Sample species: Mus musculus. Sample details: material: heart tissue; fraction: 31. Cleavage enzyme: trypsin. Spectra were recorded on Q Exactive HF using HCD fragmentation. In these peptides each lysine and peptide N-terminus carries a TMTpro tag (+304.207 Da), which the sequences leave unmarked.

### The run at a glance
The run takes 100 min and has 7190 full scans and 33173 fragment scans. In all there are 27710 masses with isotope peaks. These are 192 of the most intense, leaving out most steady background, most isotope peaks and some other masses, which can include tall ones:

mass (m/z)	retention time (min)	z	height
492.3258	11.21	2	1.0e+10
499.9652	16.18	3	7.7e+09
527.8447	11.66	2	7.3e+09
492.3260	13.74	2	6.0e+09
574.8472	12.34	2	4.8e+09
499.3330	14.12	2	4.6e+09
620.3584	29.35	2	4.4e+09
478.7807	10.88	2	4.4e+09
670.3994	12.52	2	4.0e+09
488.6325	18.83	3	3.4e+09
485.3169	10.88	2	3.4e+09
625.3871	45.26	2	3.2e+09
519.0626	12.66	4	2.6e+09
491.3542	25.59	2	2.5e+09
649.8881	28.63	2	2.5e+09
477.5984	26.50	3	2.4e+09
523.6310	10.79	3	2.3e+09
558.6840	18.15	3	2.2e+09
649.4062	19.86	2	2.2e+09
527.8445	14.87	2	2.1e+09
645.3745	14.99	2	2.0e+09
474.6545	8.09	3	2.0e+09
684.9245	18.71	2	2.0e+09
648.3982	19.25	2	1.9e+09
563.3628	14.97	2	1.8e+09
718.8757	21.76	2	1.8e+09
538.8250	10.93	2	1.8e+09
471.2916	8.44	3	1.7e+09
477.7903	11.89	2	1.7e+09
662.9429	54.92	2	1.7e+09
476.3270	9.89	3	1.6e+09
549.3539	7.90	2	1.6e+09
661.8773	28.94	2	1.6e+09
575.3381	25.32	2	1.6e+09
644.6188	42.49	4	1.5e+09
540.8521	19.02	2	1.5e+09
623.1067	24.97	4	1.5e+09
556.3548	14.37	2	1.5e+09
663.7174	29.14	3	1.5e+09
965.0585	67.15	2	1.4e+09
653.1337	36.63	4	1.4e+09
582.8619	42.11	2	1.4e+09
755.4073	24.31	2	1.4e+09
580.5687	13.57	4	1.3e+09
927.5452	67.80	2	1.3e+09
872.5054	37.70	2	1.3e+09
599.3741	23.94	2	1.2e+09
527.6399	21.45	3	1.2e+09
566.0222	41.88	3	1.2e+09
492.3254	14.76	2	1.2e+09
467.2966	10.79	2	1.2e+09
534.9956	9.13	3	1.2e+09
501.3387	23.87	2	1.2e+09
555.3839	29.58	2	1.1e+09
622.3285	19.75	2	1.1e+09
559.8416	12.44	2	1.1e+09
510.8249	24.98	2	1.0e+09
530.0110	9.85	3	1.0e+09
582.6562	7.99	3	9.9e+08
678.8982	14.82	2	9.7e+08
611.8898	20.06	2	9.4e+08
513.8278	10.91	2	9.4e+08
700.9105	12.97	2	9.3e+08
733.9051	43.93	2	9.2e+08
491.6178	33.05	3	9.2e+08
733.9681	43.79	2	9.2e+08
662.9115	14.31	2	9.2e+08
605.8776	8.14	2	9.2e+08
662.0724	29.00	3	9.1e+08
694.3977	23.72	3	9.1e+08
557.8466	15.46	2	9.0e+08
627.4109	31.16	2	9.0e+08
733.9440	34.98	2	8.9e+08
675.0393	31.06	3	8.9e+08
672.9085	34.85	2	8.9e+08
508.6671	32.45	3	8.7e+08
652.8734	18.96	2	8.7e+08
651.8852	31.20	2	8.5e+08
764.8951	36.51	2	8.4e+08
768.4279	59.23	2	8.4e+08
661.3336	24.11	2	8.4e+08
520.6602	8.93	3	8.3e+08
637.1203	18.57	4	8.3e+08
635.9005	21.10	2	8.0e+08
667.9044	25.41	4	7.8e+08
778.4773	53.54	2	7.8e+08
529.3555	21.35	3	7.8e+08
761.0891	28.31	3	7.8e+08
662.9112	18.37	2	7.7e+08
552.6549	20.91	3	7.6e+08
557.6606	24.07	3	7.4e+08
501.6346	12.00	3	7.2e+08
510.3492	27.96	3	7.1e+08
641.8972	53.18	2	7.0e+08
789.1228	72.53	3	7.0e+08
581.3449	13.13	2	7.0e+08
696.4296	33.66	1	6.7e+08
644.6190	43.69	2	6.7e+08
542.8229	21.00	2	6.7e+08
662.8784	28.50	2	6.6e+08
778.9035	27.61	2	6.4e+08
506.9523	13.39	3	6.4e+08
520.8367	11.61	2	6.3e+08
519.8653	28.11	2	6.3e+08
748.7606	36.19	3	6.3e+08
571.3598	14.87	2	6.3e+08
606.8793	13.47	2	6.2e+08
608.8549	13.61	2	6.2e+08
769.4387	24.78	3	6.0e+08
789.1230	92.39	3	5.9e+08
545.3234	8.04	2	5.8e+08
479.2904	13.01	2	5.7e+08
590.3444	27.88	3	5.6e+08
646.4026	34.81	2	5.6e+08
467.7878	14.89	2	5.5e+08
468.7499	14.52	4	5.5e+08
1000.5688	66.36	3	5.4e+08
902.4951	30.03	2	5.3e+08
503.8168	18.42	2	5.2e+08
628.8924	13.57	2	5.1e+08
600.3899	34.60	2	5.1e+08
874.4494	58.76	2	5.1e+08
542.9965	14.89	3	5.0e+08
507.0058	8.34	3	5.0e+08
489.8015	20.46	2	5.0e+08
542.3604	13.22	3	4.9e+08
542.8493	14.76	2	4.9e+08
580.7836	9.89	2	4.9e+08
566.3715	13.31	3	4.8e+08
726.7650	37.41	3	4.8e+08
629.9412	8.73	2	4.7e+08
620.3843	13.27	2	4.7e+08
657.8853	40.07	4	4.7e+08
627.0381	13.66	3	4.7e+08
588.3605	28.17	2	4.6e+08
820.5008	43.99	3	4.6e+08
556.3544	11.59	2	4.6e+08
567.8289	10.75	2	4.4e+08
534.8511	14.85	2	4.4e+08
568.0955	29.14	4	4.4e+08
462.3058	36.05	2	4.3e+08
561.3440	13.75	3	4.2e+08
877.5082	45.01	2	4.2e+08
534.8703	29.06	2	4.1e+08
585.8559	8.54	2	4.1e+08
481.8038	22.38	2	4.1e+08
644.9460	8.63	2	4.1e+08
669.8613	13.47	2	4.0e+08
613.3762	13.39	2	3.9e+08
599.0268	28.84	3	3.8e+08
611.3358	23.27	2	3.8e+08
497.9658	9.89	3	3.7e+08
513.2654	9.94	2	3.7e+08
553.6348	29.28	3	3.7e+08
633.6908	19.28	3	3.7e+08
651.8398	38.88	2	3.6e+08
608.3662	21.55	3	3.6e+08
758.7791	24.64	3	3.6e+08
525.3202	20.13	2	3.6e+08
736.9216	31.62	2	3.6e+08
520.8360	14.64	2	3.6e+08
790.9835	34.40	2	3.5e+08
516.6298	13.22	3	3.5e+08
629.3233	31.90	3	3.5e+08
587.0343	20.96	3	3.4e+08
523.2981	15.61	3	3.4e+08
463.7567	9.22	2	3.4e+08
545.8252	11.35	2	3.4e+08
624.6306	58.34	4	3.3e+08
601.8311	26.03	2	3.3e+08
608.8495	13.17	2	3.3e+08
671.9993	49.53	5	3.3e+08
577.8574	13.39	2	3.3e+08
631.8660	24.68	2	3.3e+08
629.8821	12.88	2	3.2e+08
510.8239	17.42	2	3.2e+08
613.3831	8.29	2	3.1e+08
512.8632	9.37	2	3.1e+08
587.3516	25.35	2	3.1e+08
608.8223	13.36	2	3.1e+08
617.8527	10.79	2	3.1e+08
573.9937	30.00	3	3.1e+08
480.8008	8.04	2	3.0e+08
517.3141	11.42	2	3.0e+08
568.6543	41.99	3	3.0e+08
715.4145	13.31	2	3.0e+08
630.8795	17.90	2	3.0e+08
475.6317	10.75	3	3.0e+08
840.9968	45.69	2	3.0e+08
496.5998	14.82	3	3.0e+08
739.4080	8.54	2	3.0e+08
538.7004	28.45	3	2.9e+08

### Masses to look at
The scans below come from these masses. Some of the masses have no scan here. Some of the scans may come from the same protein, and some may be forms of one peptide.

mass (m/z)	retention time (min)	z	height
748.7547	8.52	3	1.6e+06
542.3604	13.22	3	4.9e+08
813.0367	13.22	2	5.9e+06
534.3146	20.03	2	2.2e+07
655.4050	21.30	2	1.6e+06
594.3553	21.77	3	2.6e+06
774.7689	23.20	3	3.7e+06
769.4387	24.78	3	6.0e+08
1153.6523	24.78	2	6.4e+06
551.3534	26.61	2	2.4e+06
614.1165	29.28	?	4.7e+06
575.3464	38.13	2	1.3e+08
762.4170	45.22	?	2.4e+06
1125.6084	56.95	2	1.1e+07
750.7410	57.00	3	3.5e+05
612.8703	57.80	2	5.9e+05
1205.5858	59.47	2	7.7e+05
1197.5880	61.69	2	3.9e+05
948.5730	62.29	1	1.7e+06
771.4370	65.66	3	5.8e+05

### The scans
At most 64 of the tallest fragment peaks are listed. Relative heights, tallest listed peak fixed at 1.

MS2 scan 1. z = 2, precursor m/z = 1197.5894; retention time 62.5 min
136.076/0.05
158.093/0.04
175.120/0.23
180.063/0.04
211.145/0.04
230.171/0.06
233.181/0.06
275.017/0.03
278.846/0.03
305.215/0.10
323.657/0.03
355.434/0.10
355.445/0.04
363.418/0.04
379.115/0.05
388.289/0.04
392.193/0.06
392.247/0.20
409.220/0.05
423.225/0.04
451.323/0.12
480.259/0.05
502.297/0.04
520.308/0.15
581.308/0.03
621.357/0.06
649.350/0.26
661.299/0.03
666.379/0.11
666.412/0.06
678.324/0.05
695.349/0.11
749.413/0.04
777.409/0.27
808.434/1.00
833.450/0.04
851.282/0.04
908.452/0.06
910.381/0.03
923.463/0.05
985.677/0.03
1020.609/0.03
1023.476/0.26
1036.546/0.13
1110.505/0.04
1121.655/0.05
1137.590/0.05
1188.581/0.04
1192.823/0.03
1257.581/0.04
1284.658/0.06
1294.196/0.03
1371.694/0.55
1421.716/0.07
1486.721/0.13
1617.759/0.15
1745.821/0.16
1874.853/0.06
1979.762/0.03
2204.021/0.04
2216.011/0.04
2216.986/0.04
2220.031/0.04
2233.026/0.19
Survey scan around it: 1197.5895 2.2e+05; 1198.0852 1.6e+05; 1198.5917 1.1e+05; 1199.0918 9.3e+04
Putative peptide: SQEQMDSFTLDINTAYAR (confident, 99%)
Matched peaks:
136.076: imm(Y)
158.093: y(1)-NH3
175.120: y(1)
305.215: cleaved tag
392.193: y(3)-NH3
392.247: b(1)
409.220: y(3)
480.259: y(4)
502.297: b(2)-H2O
520.308: b(2)
581.308: y(5)
621.357: a(3)
649.350: b(3)
678.324: y(6)-NH3
695.349: y(6)
749.413: a(4)
777.409: b(4)
808.434: y(7)
908.452: b(5)
923.463: y(8)
1023.476: b(6)
1036.546: y(9)
1110.505: b(7)
1137.590: y(10)
1188.581: p-H2O(2+)
1257.581: b(8)
1284.658: y(11)
1371.694: y(12)
1486.721: y(13)
1617.759: y(14)
1745.821: y(15)
1874.853: y(16)
2220.031: b(17)

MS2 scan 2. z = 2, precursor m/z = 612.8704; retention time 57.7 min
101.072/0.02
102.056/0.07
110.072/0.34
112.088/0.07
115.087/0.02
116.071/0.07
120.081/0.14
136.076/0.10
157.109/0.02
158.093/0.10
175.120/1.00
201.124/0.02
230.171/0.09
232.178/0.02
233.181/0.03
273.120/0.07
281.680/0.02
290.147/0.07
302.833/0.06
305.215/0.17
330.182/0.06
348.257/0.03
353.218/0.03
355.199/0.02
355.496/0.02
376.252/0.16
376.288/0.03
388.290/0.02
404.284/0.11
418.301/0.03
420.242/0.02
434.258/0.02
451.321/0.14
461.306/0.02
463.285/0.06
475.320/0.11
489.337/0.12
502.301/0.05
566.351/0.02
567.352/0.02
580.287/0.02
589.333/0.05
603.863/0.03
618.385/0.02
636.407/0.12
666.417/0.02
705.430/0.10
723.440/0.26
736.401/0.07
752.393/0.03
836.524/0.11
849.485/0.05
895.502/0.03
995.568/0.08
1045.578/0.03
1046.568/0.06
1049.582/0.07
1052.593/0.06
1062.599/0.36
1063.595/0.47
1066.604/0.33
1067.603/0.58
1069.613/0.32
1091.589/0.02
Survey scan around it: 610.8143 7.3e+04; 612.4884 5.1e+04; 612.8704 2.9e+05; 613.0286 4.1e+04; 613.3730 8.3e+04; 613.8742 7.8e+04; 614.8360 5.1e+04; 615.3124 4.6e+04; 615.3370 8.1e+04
Putative peptide: ALFSLVDR (confident, 99%)
Matched peaks:
112.088: imm(R-NH3)
120.081: imm(F)
157.109: y(1)-H2O
158.093: y(1)-NH3
175.120: y(1)
273.120: y(2)-NH3
290.147: y(2)
305.215: cleaved tag
348.257: a(1)
376.252: b(1)
489.337: b(2)
502.301: y(4)
589.333: y(5)
603.863: p-H2O(2+)
636.407: b(3)
705.430: b(4)-H2O
723.440: b(4)
736.401: y(6)
836.524: b(5)
849.485: y(7)

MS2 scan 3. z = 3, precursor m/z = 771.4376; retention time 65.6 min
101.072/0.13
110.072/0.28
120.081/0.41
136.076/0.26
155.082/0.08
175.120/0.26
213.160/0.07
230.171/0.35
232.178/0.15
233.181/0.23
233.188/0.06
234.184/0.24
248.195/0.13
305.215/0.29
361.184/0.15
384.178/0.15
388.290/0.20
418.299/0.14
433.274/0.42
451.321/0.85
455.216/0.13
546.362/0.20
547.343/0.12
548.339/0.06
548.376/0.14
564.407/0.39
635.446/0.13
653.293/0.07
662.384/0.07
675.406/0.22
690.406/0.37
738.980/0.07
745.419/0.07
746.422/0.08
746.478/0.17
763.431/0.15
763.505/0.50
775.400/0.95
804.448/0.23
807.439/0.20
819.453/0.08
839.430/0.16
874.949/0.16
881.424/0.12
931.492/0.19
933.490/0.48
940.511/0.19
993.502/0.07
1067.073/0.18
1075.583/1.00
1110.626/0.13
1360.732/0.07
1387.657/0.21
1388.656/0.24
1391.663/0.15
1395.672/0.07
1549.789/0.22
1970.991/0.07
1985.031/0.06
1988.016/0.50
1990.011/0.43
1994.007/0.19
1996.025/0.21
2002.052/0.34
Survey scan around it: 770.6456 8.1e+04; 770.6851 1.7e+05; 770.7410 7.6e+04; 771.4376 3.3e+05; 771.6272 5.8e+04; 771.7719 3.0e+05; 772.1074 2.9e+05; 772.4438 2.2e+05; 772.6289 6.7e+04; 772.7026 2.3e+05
Putative peptide: QLEEELRTMDQALK (confident, 99%)
Matched peaks:
101.072: imm(Q)
305.215: cleaved tag
433.274: b(1)
451.321: y(1)
546.362: b(2)
564.407: y(2)
635.446: y(3)
675.406: b(3)
690.406: y(9)(2+)
746.422: y(10)-NH3(2+)
746.478: y(4)-NH3
763.505: y(4)
775.400: b(10)(2+)
804.448: b(4)
819.453: y(11)(2+)
839.430: b(11)(2+)
874.949: b(12)(2+)
931.492: b(13)(2+)
933.490: b(5)
940.511: y(13)(2+)
1110.626: y(7)
1549.789: b(10)

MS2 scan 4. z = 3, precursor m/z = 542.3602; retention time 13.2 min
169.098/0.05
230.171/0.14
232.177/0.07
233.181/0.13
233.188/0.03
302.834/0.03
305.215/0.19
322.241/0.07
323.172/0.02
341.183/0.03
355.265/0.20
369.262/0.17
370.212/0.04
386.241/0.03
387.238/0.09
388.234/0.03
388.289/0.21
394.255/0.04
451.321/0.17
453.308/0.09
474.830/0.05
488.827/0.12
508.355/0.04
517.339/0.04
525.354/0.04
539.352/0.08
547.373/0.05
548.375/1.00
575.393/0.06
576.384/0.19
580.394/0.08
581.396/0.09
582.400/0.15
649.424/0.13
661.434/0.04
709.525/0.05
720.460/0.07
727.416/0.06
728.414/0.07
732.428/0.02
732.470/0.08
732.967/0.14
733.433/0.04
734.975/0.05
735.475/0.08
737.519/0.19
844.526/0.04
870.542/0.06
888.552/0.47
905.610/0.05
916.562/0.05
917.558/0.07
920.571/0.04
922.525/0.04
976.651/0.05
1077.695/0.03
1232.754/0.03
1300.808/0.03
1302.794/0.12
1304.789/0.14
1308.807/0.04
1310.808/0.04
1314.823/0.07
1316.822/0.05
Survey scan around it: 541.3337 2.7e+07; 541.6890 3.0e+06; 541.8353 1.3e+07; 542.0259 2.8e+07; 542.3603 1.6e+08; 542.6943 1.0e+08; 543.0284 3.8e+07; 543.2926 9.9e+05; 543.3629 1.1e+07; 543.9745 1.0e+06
Putative peptide: KPAATPK (confident, 99%)
Matched peaks:
169.098: int(PA)
305.215: cleaved tag
341.183: int(PAAT)
369.262: b(1)(2+)
451.321: y(1)
453.308: b(3)(2+)
488.827: b(4)(2+)
539.352: b(5)(2+)
548.375: y(2)
649.424: y(3)
709.525: a(1)
720.460: y(4)
737.519: b(1)
870.542: y(6)-H2O
888.552: y(6)
905.610: b(3)
976.651: b(4)
1077.695: b(5)

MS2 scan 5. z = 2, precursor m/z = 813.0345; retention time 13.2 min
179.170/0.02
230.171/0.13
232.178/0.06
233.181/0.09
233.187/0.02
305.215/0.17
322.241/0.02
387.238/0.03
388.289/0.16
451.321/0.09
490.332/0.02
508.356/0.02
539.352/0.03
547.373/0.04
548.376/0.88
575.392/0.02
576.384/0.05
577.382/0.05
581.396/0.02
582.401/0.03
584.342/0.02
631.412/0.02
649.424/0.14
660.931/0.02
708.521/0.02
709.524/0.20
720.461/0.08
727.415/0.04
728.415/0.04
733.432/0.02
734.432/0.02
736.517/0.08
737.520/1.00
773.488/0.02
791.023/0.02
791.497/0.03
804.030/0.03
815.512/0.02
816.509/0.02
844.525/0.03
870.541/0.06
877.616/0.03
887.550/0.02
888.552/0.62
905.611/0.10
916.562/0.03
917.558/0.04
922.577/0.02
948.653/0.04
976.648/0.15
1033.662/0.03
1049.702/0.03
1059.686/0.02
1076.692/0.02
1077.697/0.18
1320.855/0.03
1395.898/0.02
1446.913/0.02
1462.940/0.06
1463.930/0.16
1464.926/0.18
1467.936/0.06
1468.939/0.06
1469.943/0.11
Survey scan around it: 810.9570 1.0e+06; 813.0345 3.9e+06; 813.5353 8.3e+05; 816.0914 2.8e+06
The same neutral mass as scan 4, in a different charge state and at about the same time. Recurring here: that scan's b(4), b(5), b(5)(2+), y(1), y(2), y(3), y(4) and y(6).
Putative peptide: KPAATPK (confident, 99%)
Matched peaks:
305.215: cleaved tag
451.321: y(1)
539.352: b(5)(2+)
548.376: y(2)
631.412: y(3)-H2O
649.424: y(3)
709.524: a(1)
720.461: y(4)
737.520: b(1)
773.488: y(5)-H2O
791.497: y(5)
804.030: p-H2O(2+)
870.541: y(6)-H2O
877.616: a(3)
888.552: y(6)
905.611: b(3)
948.653: a(4)
976.648: b(4)
1049.702: a(5)
1059.686: b(5)-H2O
1077.697: b(5)

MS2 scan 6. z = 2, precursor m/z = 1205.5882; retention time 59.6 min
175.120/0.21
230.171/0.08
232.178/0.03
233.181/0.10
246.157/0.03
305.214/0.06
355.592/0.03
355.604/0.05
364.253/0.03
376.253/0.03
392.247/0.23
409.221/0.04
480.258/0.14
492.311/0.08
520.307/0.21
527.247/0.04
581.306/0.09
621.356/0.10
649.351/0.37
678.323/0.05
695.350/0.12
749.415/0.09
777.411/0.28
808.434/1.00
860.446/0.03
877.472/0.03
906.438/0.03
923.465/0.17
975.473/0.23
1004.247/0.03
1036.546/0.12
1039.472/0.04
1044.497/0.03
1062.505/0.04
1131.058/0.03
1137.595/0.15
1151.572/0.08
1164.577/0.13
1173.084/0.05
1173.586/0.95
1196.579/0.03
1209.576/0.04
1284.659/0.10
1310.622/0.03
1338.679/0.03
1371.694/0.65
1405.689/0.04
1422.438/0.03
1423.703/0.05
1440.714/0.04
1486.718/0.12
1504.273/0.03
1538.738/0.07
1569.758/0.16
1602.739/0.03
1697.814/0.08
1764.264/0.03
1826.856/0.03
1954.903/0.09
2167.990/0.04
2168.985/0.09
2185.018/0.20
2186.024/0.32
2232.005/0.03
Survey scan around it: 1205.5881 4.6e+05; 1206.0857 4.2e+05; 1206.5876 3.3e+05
Relative to scan 1, the neutral mass is about 16.00 Da heavier. The peaks in common include scan 1's y(6), y(7), y(8), y(9), y(10), y(11), y(12) and y(13). Moved by the same mass: scan 1's b(6) to 1039.472.
Putative peptide: SQEQM(+15.99)DSFTLDINTAYAR (confident, 99%)
Matched peaks:
175.120: y(1)
246.157: y(2)
305.214: cleaved tag
364.253: a(1)
392.247: b(1)
409.221: y(3)
480.258: y(4)
492.311: a(2)
520.307: b(2)
581.306: y(5)
621.356: a(3)
649.351: b(3)
678.323: y(6)-NH3
695.350: y(6)
749.415: a(4)
777.411: b(4)
808.434: y(7)
860.446: b(5)-CH4SO
906.438: b(5)-H2O
923.465: y(8)
975.473: b(6)-CH4SO
1036.546: y(9)
1039.472: b(6)
1062.505: b(7)-CH4SO
1137.595: y(10)
1173.586: p-CH4SO(2+)
1196.579: p-H2O(2+)
1209.576: b(8)-CH4SO
1284.659: y(11)
1310.622: b(9)-CH4SO
1371.694: y(12)
1423.703: b(10)-CH4SO
1486.718: y(13)
1538.738: b(11)-CH4SO
1569.758: y(14)-CH4SO
1602.739: b(11)
1697.814: b(12)-H2O
1826.856: y(16)-CH4SO

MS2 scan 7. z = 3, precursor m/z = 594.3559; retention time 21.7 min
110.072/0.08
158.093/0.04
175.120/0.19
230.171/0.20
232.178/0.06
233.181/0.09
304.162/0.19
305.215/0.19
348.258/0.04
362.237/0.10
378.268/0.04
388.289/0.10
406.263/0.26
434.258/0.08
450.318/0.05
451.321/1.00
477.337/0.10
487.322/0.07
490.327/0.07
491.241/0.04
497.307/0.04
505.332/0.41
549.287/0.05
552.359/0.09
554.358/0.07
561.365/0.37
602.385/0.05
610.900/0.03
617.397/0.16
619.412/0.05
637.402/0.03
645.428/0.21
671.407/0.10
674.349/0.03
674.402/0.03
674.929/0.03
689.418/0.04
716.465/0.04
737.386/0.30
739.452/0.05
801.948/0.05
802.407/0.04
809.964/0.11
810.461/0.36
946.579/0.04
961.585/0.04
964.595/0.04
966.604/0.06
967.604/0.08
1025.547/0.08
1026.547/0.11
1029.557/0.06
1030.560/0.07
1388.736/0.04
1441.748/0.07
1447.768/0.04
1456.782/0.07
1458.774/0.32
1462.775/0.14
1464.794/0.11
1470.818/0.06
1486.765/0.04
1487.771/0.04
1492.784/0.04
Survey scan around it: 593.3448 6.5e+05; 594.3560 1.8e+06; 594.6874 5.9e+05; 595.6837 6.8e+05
Putative peptide: ELKQLQEER (possible, 50%); alternatively ELKQIQEER (possible, 50%)
Matched peaks under the best match:
158.093: y(1)-NH3
175.120: y(1)
304.162: y(2)
305.215: cleaved tag
406.263: a(1)
434.258: b(1)
490.327: b(3)(2+)
554.358: b(4)(2+)
602.385: b(5)-NH3(2+)
610.900: b(5)(2+)
674.349: y(5)
674.402: y(8)(2+)
674.929: b(6)(2+)
739.452: b(7)(2+)
802.407: y(6)

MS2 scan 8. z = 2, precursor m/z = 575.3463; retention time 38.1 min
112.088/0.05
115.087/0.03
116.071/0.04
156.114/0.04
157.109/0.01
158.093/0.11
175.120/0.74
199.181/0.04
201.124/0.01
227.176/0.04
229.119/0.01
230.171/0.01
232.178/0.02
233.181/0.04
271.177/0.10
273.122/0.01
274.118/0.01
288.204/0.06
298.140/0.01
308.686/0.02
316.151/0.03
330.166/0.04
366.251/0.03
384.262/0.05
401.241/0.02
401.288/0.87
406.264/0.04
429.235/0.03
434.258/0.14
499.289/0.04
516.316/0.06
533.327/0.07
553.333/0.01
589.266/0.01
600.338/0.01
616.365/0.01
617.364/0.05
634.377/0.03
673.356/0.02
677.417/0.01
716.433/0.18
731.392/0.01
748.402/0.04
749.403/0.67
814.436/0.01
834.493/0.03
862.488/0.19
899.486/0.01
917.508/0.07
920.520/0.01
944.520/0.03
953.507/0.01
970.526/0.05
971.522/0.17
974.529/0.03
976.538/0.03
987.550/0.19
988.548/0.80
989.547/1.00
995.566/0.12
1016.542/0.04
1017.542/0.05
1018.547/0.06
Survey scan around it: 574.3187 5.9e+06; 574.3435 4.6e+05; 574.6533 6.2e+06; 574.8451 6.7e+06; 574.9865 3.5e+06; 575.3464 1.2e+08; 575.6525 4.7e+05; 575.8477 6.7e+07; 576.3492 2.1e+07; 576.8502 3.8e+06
Putative peptide: EVTDLLR (probable, 90%); alternatively EVTDILR (unlikely, 5%)
Matched peaks under the best match:
112.088: imm(R-NH3)
157.109: y(1)-H2O
158.093: y(1)-NH3
175.120: y(1)
199.181: int(LL-CO)
201.124: int(VT)
227.176: int(LL)
229.119: int(DL)
271.177: y(2)-NH3
288.204: y(2)
298.140: int(VTD-H2O)
316.151: int(VTD)
330.166: int(TDL)
384.262: y(3)-NH3
401.288: y(3)
406.264: a(1)
429.235: int(VTDL)
434.258: b(1)
499.289: y(4)-NH3
516.316: y(4)
533.327: b(2)
600.338: y(5)-NH3
616.365: b(3)-H2O
617.364: y(5)
634.377: b(3)
716.433: y(6)
731.392: b(4)-H2O
749.403: b(4)
834.493: a(5)
862.488: b(5)

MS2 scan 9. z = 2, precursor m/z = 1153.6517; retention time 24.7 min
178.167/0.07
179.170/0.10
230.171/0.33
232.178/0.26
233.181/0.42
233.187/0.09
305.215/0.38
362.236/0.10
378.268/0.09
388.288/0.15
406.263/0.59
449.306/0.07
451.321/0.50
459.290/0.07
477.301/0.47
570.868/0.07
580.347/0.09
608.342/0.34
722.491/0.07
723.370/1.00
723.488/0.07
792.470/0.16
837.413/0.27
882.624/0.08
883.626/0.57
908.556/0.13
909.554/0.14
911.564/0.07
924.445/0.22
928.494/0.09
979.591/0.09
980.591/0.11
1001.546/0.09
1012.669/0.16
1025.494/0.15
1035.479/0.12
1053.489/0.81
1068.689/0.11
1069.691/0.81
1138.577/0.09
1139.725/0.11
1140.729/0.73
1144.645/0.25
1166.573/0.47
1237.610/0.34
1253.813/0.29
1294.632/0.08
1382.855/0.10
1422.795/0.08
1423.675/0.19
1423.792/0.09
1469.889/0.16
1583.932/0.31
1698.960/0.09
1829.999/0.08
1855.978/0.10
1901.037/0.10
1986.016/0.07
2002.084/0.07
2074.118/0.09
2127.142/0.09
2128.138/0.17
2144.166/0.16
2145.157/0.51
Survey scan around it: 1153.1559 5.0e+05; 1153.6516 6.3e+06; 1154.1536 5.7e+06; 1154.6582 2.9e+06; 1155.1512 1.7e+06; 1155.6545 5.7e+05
Putative peptide: TAMDNSEIAGEKK (confident, 99%)
Matched peaks:
305.215: cleaved tag
378.268: a(1)
406.263: b(1)
449.306: a(2)
451.321: y(1)
459.290: b(2)-H2O
477.301: b(2)
580.347: a(3)
608.342: b(3)
723.370: b(4)
792.470: y(9)(2+)
837.413: b(5)
883.626: y(2)
924.445: b(6)
928.494: b(12)(2+)
1012.669: y(3)
1025.494: a(7)
1035.479: b(7)-H2O
1053.489: b(7)
1069.691: y(4)
1138.577: a(8)
1140.729: y(5)
1144.645: p-H2O(2+)
1166.573: b(8)
1237.610: b(9)
1253.813: y(6)
1294.632: b(10)
1382.855: y(7)
1423.675: b(11)
1469.889: y(8)
1583.932: y(9)
1698.960: y(10)
1829.999: y(11)
1855.978: b(12)
1901.037: y(12)

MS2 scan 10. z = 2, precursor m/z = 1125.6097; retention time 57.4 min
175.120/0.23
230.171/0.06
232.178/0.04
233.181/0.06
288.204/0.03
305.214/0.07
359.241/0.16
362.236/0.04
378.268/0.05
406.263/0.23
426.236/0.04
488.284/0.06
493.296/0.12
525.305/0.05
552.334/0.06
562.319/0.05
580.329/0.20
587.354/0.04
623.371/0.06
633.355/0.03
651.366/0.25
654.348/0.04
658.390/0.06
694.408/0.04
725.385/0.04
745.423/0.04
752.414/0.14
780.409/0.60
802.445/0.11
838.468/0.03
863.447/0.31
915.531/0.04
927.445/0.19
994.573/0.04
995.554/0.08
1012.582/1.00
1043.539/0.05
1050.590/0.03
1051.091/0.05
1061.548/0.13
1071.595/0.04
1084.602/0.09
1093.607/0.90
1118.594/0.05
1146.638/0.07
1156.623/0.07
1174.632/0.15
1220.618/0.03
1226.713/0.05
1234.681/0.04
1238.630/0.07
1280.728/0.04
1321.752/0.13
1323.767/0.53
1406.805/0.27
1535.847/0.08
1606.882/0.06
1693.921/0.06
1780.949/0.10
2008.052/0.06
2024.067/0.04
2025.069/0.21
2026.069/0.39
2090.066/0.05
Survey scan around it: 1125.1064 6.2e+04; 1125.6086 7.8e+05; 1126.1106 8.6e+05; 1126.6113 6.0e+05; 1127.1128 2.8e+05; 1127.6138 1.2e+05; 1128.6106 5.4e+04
Putative peptide: TSSAEM(+15.99)PTIPLGSAVEAIR (confident, 99%)
Matched peaks:
175.120: y(1)
288.204: y(2)
305.214: cleaved tag
359.241: y(3)
378.268: a(1)
406.263: b(1)
426.236: int(PLGSA)
488.284: y(4)
493.296: b(2)
525.305: int(PLGSAV)
552.334: a(3)
562.319: b(3)-H2O
580.329: b(3)
587.354: y(5)
623.371: a(4)
633.355: b(4)-H2O
651.366: b(4)
658.390: y(6)
745.423: y(7)
752.414: a(5)
780.409: b(5)
802.445: y(8)
863.447: b(6)-CH4SO
915.531: y(9)
927.445: b(6)
994.573: y(10)-H2O
995.554: y(10)-NH3
1012.582: y(10)
1061.548: b(8)-CH4SO
1093.607: p-CH4SO(2+)
1174.632: b(9)-CH4SO
1220.618: b(9)-H2O
1226.713: y(12)
1238.630: b(9)
1323.767: y(13)
1406.805: y(14)-CH4SO
1535.847: y(15)-CH4SO
1606.882: y(16)-CH4SO
1693.921: y(17)-CH4SO
1780.949: y(18)-CH4SO

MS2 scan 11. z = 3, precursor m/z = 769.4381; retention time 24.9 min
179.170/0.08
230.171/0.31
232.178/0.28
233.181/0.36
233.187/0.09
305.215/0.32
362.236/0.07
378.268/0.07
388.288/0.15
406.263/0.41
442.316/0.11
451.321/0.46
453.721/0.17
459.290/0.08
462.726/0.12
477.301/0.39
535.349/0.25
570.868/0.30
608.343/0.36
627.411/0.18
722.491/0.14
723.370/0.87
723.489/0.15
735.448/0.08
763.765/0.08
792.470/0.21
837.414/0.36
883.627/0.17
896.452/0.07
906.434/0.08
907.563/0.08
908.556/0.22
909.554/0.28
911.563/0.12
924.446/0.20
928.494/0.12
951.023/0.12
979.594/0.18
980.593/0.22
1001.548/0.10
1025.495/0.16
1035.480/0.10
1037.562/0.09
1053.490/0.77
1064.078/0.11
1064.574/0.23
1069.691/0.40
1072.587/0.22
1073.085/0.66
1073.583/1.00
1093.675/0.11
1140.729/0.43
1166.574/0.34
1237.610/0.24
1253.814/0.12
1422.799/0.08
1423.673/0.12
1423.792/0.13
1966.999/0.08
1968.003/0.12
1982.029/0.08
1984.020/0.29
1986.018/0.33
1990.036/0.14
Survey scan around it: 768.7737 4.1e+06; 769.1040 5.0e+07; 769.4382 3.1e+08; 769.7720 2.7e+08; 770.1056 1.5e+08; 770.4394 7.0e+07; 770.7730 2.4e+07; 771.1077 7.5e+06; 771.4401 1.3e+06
The same neutral mass as scan 9, at another charge and at about the same time. The peaks in common include scan 9's b(11), b(12)(2+), y(1), y(2), y(4), y(5), y(6) and y(9)(2+).
Putative peptide: TAMDNSEIAGEKK (confident, 99%)
Matched peaks:
305.215: cleaved tag
378.268: a(1)
406.263: b(1)
442.316: y(2)(2+)
451.321: y(1)
459.290: b(2)-H2O
477.301: b(2)
535.349: y(4)(2+)
570.868: y(5)(2+)
608.343: b(3)
627.411: y(6)(2+)
723.370: b(4)
735.448: y(8)(2+)
763.765: p-NH3(3+)
792.470: y(9)(2+)
837.414: b(5)
883.627: y(2)
896.452: a(6)
906.434: b(6)-H2O
924.446: b(6)
928.494: b(12)(2+)
951.023: y(12)(2+)
1025.495: a(7)
1035.480: b(7)-H2O
1053.490: b(7)
1069.691: y(4)
1140.729: y(5)
1166.574: b(8)
1237.610: b(9)
1253.814: y(6)
1423.673: b(11)

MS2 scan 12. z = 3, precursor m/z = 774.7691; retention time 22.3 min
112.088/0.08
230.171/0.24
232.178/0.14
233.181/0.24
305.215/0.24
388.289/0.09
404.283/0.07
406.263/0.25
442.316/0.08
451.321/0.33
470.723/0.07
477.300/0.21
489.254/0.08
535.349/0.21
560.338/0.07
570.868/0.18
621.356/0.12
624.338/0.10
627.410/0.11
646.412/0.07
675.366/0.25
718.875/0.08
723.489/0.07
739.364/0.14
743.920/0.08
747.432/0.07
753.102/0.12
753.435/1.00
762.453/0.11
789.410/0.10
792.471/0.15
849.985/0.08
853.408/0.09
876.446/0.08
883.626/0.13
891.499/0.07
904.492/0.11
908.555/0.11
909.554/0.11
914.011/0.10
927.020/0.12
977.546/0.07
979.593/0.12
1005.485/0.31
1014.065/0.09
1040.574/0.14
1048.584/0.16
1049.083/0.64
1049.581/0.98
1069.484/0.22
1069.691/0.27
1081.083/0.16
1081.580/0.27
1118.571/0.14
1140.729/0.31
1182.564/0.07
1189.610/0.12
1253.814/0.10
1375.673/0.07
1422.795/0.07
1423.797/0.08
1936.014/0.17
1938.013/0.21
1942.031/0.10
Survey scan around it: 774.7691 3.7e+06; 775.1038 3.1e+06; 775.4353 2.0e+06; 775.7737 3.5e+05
Against scan 11, this peptide measures about 15.99 Da heavier. Recurring here: that scan's y(2)(2+), y(4), y(4)(2+), y(5), y(5)(2+), y(6), y(6)(2+) and y(9)(2+). Moved by the same mass: scan 11's b(3) to 624.338, b(4) to 739.364, b(5) to 853.408, b(7) to 1069.484, b(8) to 1182.564.
Putative peptide: TAM(+15.99)DNSEIAGEKK (confident, 99%)
Matched peaks:
305.215: cleaved tag
406.263: b(1)
442.316: y(2)(2+)
451.321: y(1)
477.300: b(2)
535.349: y(4)(2+)
560.338: b(3)-CH4SO
570.868: y(5)(2+)
624.338: b(3)
627.410: y(6)(2+)
675.366: b(4)-CH4SO
739.364: b(4)
753.435: p-CH4SO(3+)
789.410: b(5)-CH4SO
792.471: y(9)(2+)
849.985: y(10)(2+)
853.408: b(5)
876.446: b(6)-CH4SO
883.626: y(2)
1005.485: b(7)-CH4SO
1069.484: b(7)
1069.691: y(4)
1118.571: b(8)-CH4SO
1140.729: y(5)
1182.564: b(8)
1189.610: b(9)-CH4SO
1253.814: y(6)
1375.673: b(11)-CH4SO

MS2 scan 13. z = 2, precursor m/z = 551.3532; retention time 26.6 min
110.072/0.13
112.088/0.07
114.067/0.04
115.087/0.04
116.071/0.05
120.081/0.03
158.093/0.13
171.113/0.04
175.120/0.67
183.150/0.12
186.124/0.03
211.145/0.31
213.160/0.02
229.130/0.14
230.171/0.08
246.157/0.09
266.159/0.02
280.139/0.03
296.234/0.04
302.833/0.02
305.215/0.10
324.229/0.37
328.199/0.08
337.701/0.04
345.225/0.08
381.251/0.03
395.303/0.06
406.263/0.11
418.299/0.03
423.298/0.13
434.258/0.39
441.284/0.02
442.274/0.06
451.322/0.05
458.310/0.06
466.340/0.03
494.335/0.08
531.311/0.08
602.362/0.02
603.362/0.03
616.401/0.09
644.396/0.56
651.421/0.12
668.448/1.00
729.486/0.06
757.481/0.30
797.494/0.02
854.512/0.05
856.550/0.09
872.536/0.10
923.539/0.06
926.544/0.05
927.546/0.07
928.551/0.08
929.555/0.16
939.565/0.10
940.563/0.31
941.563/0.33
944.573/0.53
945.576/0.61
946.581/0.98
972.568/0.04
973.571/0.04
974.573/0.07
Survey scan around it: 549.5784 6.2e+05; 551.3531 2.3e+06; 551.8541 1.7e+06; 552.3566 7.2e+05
Putative peptide: EPLIVAR (confident, 99%)
Matched peaks:
112.088: imm(R-NH3)
158.093: y(1)-NH3
171.113: int(VA)
175.120: y(1)
183.150: int(PL-CO)
211.145: int(PL)
213.160: int(IV)
229.130: y(2)-NH3
246.157: y(2)
305.215: cleaved tag
324.229: int(PLI)
328.199: y(3)-NH3
345.225: y(3)
406.263: a(1)
423.298: int(PLIV)
434.258: b(1)
441.284: y(4)-NH3
458.310: y(4)
494.335: int(PLIVA)
531.311: b(2)
616.401: a(3)
644.396: b(3)
651.421: y(6)-NH3
668.448: y(6)
729.486: a(4)
757.481: b(4)
856.550: b(5)

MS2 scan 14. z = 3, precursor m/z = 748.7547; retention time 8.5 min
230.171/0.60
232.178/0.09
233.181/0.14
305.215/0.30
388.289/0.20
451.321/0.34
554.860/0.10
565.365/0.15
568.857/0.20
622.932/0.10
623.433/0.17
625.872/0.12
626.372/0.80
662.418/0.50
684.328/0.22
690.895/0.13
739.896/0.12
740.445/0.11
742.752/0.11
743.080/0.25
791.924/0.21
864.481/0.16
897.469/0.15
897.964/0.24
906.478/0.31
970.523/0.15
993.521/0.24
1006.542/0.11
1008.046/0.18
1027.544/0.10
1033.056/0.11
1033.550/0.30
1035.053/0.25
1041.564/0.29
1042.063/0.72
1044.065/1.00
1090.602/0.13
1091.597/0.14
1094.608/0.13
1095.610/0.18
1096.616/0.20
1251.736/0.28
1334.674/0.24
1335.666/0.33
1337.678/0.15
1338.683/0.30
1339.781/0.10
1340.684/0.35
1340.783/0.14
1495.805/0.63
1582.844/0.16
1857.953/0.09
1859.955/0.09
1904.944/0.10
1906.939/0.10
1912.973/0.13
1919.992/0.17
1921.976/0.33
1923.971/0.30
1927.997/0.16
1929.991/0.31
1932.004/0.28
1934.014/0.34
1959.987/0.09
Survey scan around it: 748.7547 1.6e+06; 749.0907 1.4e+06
Putative peptide: KRNEDEDSPNK (confident, 99%)
Matched peaks:
305.215: cleaved tag
451.321: y(1)
565.365: y(2)
568.857: b(4)(2+)
626.372: b(5)(2+)
662.418: y(3)
690.895: b(6)(2+)
739.896: b(7)-NH3(2+)
742.752: p-H2O(3+)
743.080: p-NH3(3+)
791.924: b(8)(2+)
864.481: y(5)
897.469: b(10)(2+)
897.964: b(10)(2+) 13C
993.521: y(6)
1251.736: b(5)
1495.805: b(7)
1582.844: b(8)

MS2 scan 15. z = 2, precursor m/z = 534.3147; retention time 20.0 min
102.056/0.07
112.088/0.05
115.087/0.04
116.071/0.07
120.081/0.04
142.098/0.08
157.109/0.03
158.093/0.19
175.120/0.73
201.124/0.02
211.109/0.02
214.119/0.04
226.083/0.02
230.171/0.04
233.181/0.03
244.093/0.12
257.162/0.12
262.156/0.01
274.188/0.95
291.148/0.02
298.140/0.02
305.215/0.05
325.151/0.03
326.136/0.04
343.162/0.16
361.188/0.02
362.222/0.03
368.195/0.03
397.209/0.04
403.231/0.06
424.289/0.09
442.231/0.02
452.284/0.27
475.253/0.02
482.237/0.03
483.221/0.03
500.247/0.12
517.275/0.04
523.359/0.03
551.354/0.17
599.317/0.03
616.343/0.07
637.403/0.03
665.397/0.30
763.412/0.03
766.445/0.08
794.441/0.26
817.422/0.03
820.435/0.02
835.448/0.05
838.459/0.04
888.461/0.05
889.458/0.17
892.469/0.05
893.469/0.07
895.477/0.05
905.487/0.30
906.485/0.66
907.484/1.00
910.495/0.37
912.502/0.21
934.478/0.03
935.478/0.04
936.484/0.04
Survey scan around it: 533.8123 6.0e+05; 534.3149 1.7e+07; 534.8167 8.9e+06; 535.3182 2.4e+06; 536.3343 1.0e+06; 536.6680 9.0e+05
Putative peptide: FVAGDVR (likely, 80%)
Matched peaks:
112.088: imm(R-NH3)
120.081: imm(F)
157.109: y(1)-H2O
158.093: y(1)-NH3
175.120: y(1)
244.093: int(AGD)
257.162: y(2)-NH3
274.188: y(2)
305.215: cleaved tag
343.162: int(VAGD)
424.289: a(1)
452.284: b(1)
500.247: y(5)-NH3
517.275: y(5)
523.359: a(2)
551.354: b(2)
599.317: y(6)-NH3
616.343: y(6)
766.445: a(5)
794.441: b(5)

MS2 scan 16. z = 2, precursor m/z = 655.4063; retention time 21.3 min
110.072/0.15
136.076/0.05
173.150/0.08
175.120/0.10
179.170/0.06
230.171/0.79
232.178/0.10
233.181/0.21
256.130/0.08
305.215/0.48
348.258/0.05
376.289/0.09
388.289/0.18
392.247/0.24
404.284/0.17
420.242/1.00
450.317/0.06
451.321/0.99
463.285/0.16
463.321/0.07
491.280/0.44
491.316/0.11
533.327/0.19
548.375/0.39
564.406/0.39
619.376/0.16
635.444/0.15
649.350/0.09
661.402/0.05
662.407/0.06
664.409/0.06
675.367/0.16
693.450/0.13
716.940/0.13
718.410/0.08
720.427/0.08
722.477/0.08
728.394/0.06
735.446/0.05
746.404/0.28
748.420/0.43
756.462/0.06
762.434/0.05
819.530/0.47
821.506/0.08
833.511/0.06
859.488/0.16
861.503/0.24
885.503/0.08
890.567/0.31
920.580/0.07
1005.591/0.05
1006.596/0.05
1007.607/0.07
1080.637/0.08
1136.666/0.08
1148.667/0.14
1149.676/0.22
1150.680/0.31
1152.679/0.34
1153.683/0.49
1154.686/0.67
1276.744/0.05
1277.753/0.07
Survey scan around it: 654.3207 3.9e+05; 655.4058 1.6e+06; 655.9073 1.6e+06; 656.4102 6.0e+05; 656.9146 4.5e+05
Putative peptide: DAPSALK (confident, 99%)
Matched peaks:
256.130: int(APS)
305.215: cleaved tag
392.247: a(1)
420.242: b(1)
451.321: y(1)
463.285: a(2)
491.280: b(2)
564.406: y(2)
635.444: y(3)
675.367: b(4)
718.410: a(5)
722.477: y(4)
728.394: b(5)-H2O
746.404: b(5)
819.530: y(5)
859.488: b(6)
890.567: y(6)

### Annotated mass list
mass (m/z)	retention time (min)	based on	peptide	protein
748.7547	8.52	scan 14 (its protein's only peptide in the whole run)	KRNEDEDSPNK	Rpl31 (rests on one peptide)
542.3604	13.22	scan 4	KPAATPK	H1-0
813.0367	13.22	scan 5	KPAATPK	H1-0
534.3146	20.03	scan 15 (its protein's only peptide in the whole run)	FVAGDVR (uncertain)	Cd101, if the peptide is right (rests on one peptide)
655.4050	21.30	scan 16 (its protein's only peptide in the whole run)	DAPSALK	Fastkd2 (rests on one peptide)
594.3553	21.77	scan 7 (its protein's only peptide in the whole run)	ELKQLQEER (I or L uncertain)	Pcm1 (or a close relative) (rests on one peptide)
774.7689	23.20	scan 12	TAM(+15.99)DNSEIAGEKK	Immt
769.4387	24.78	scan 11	TAMDNSEIAGEKK	Immt
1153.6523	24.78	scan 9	TAMDNSEIAGEKK	Immt
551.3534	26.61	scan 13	EPLIVAR	Cars2
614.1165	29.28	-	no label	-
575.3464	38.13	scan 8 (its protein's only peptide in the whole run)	EVTDLLR	Lamc1 (or a close relative) (rests on one peptide)
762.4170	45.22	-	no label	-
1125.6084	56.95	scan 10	TSSAEM(+15.99)PTIPLGSAVEAIR	Immt
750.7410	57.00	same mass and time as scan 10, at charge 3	TSSAEM(+15.99)PTIPLGSAVEAIR	Immt
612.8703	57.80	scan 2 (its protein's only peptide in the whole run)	ALFSLVDR	Npr3 (rests on one peptide)
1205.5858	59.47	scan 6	SQEQM(+15.99)DSFTLDINTAYAR	Immt
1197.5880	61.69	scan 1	SQEQMDSFTLDINTAYAR	Immt
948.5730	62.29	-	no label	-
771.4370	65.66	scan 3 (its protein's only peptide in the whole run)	QLEEELRTMDQALK	Tpm2 (or a close relative) (rests on one peptide)

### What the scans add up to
- Scans 1, 6, 9, 10, 11 and 12: 3 peptides of MICOS complex subunit Mic60 (Immt, Q8CAQ8). These scans cover residues 257-269, 527-544 and 581-599 of its 757 residues.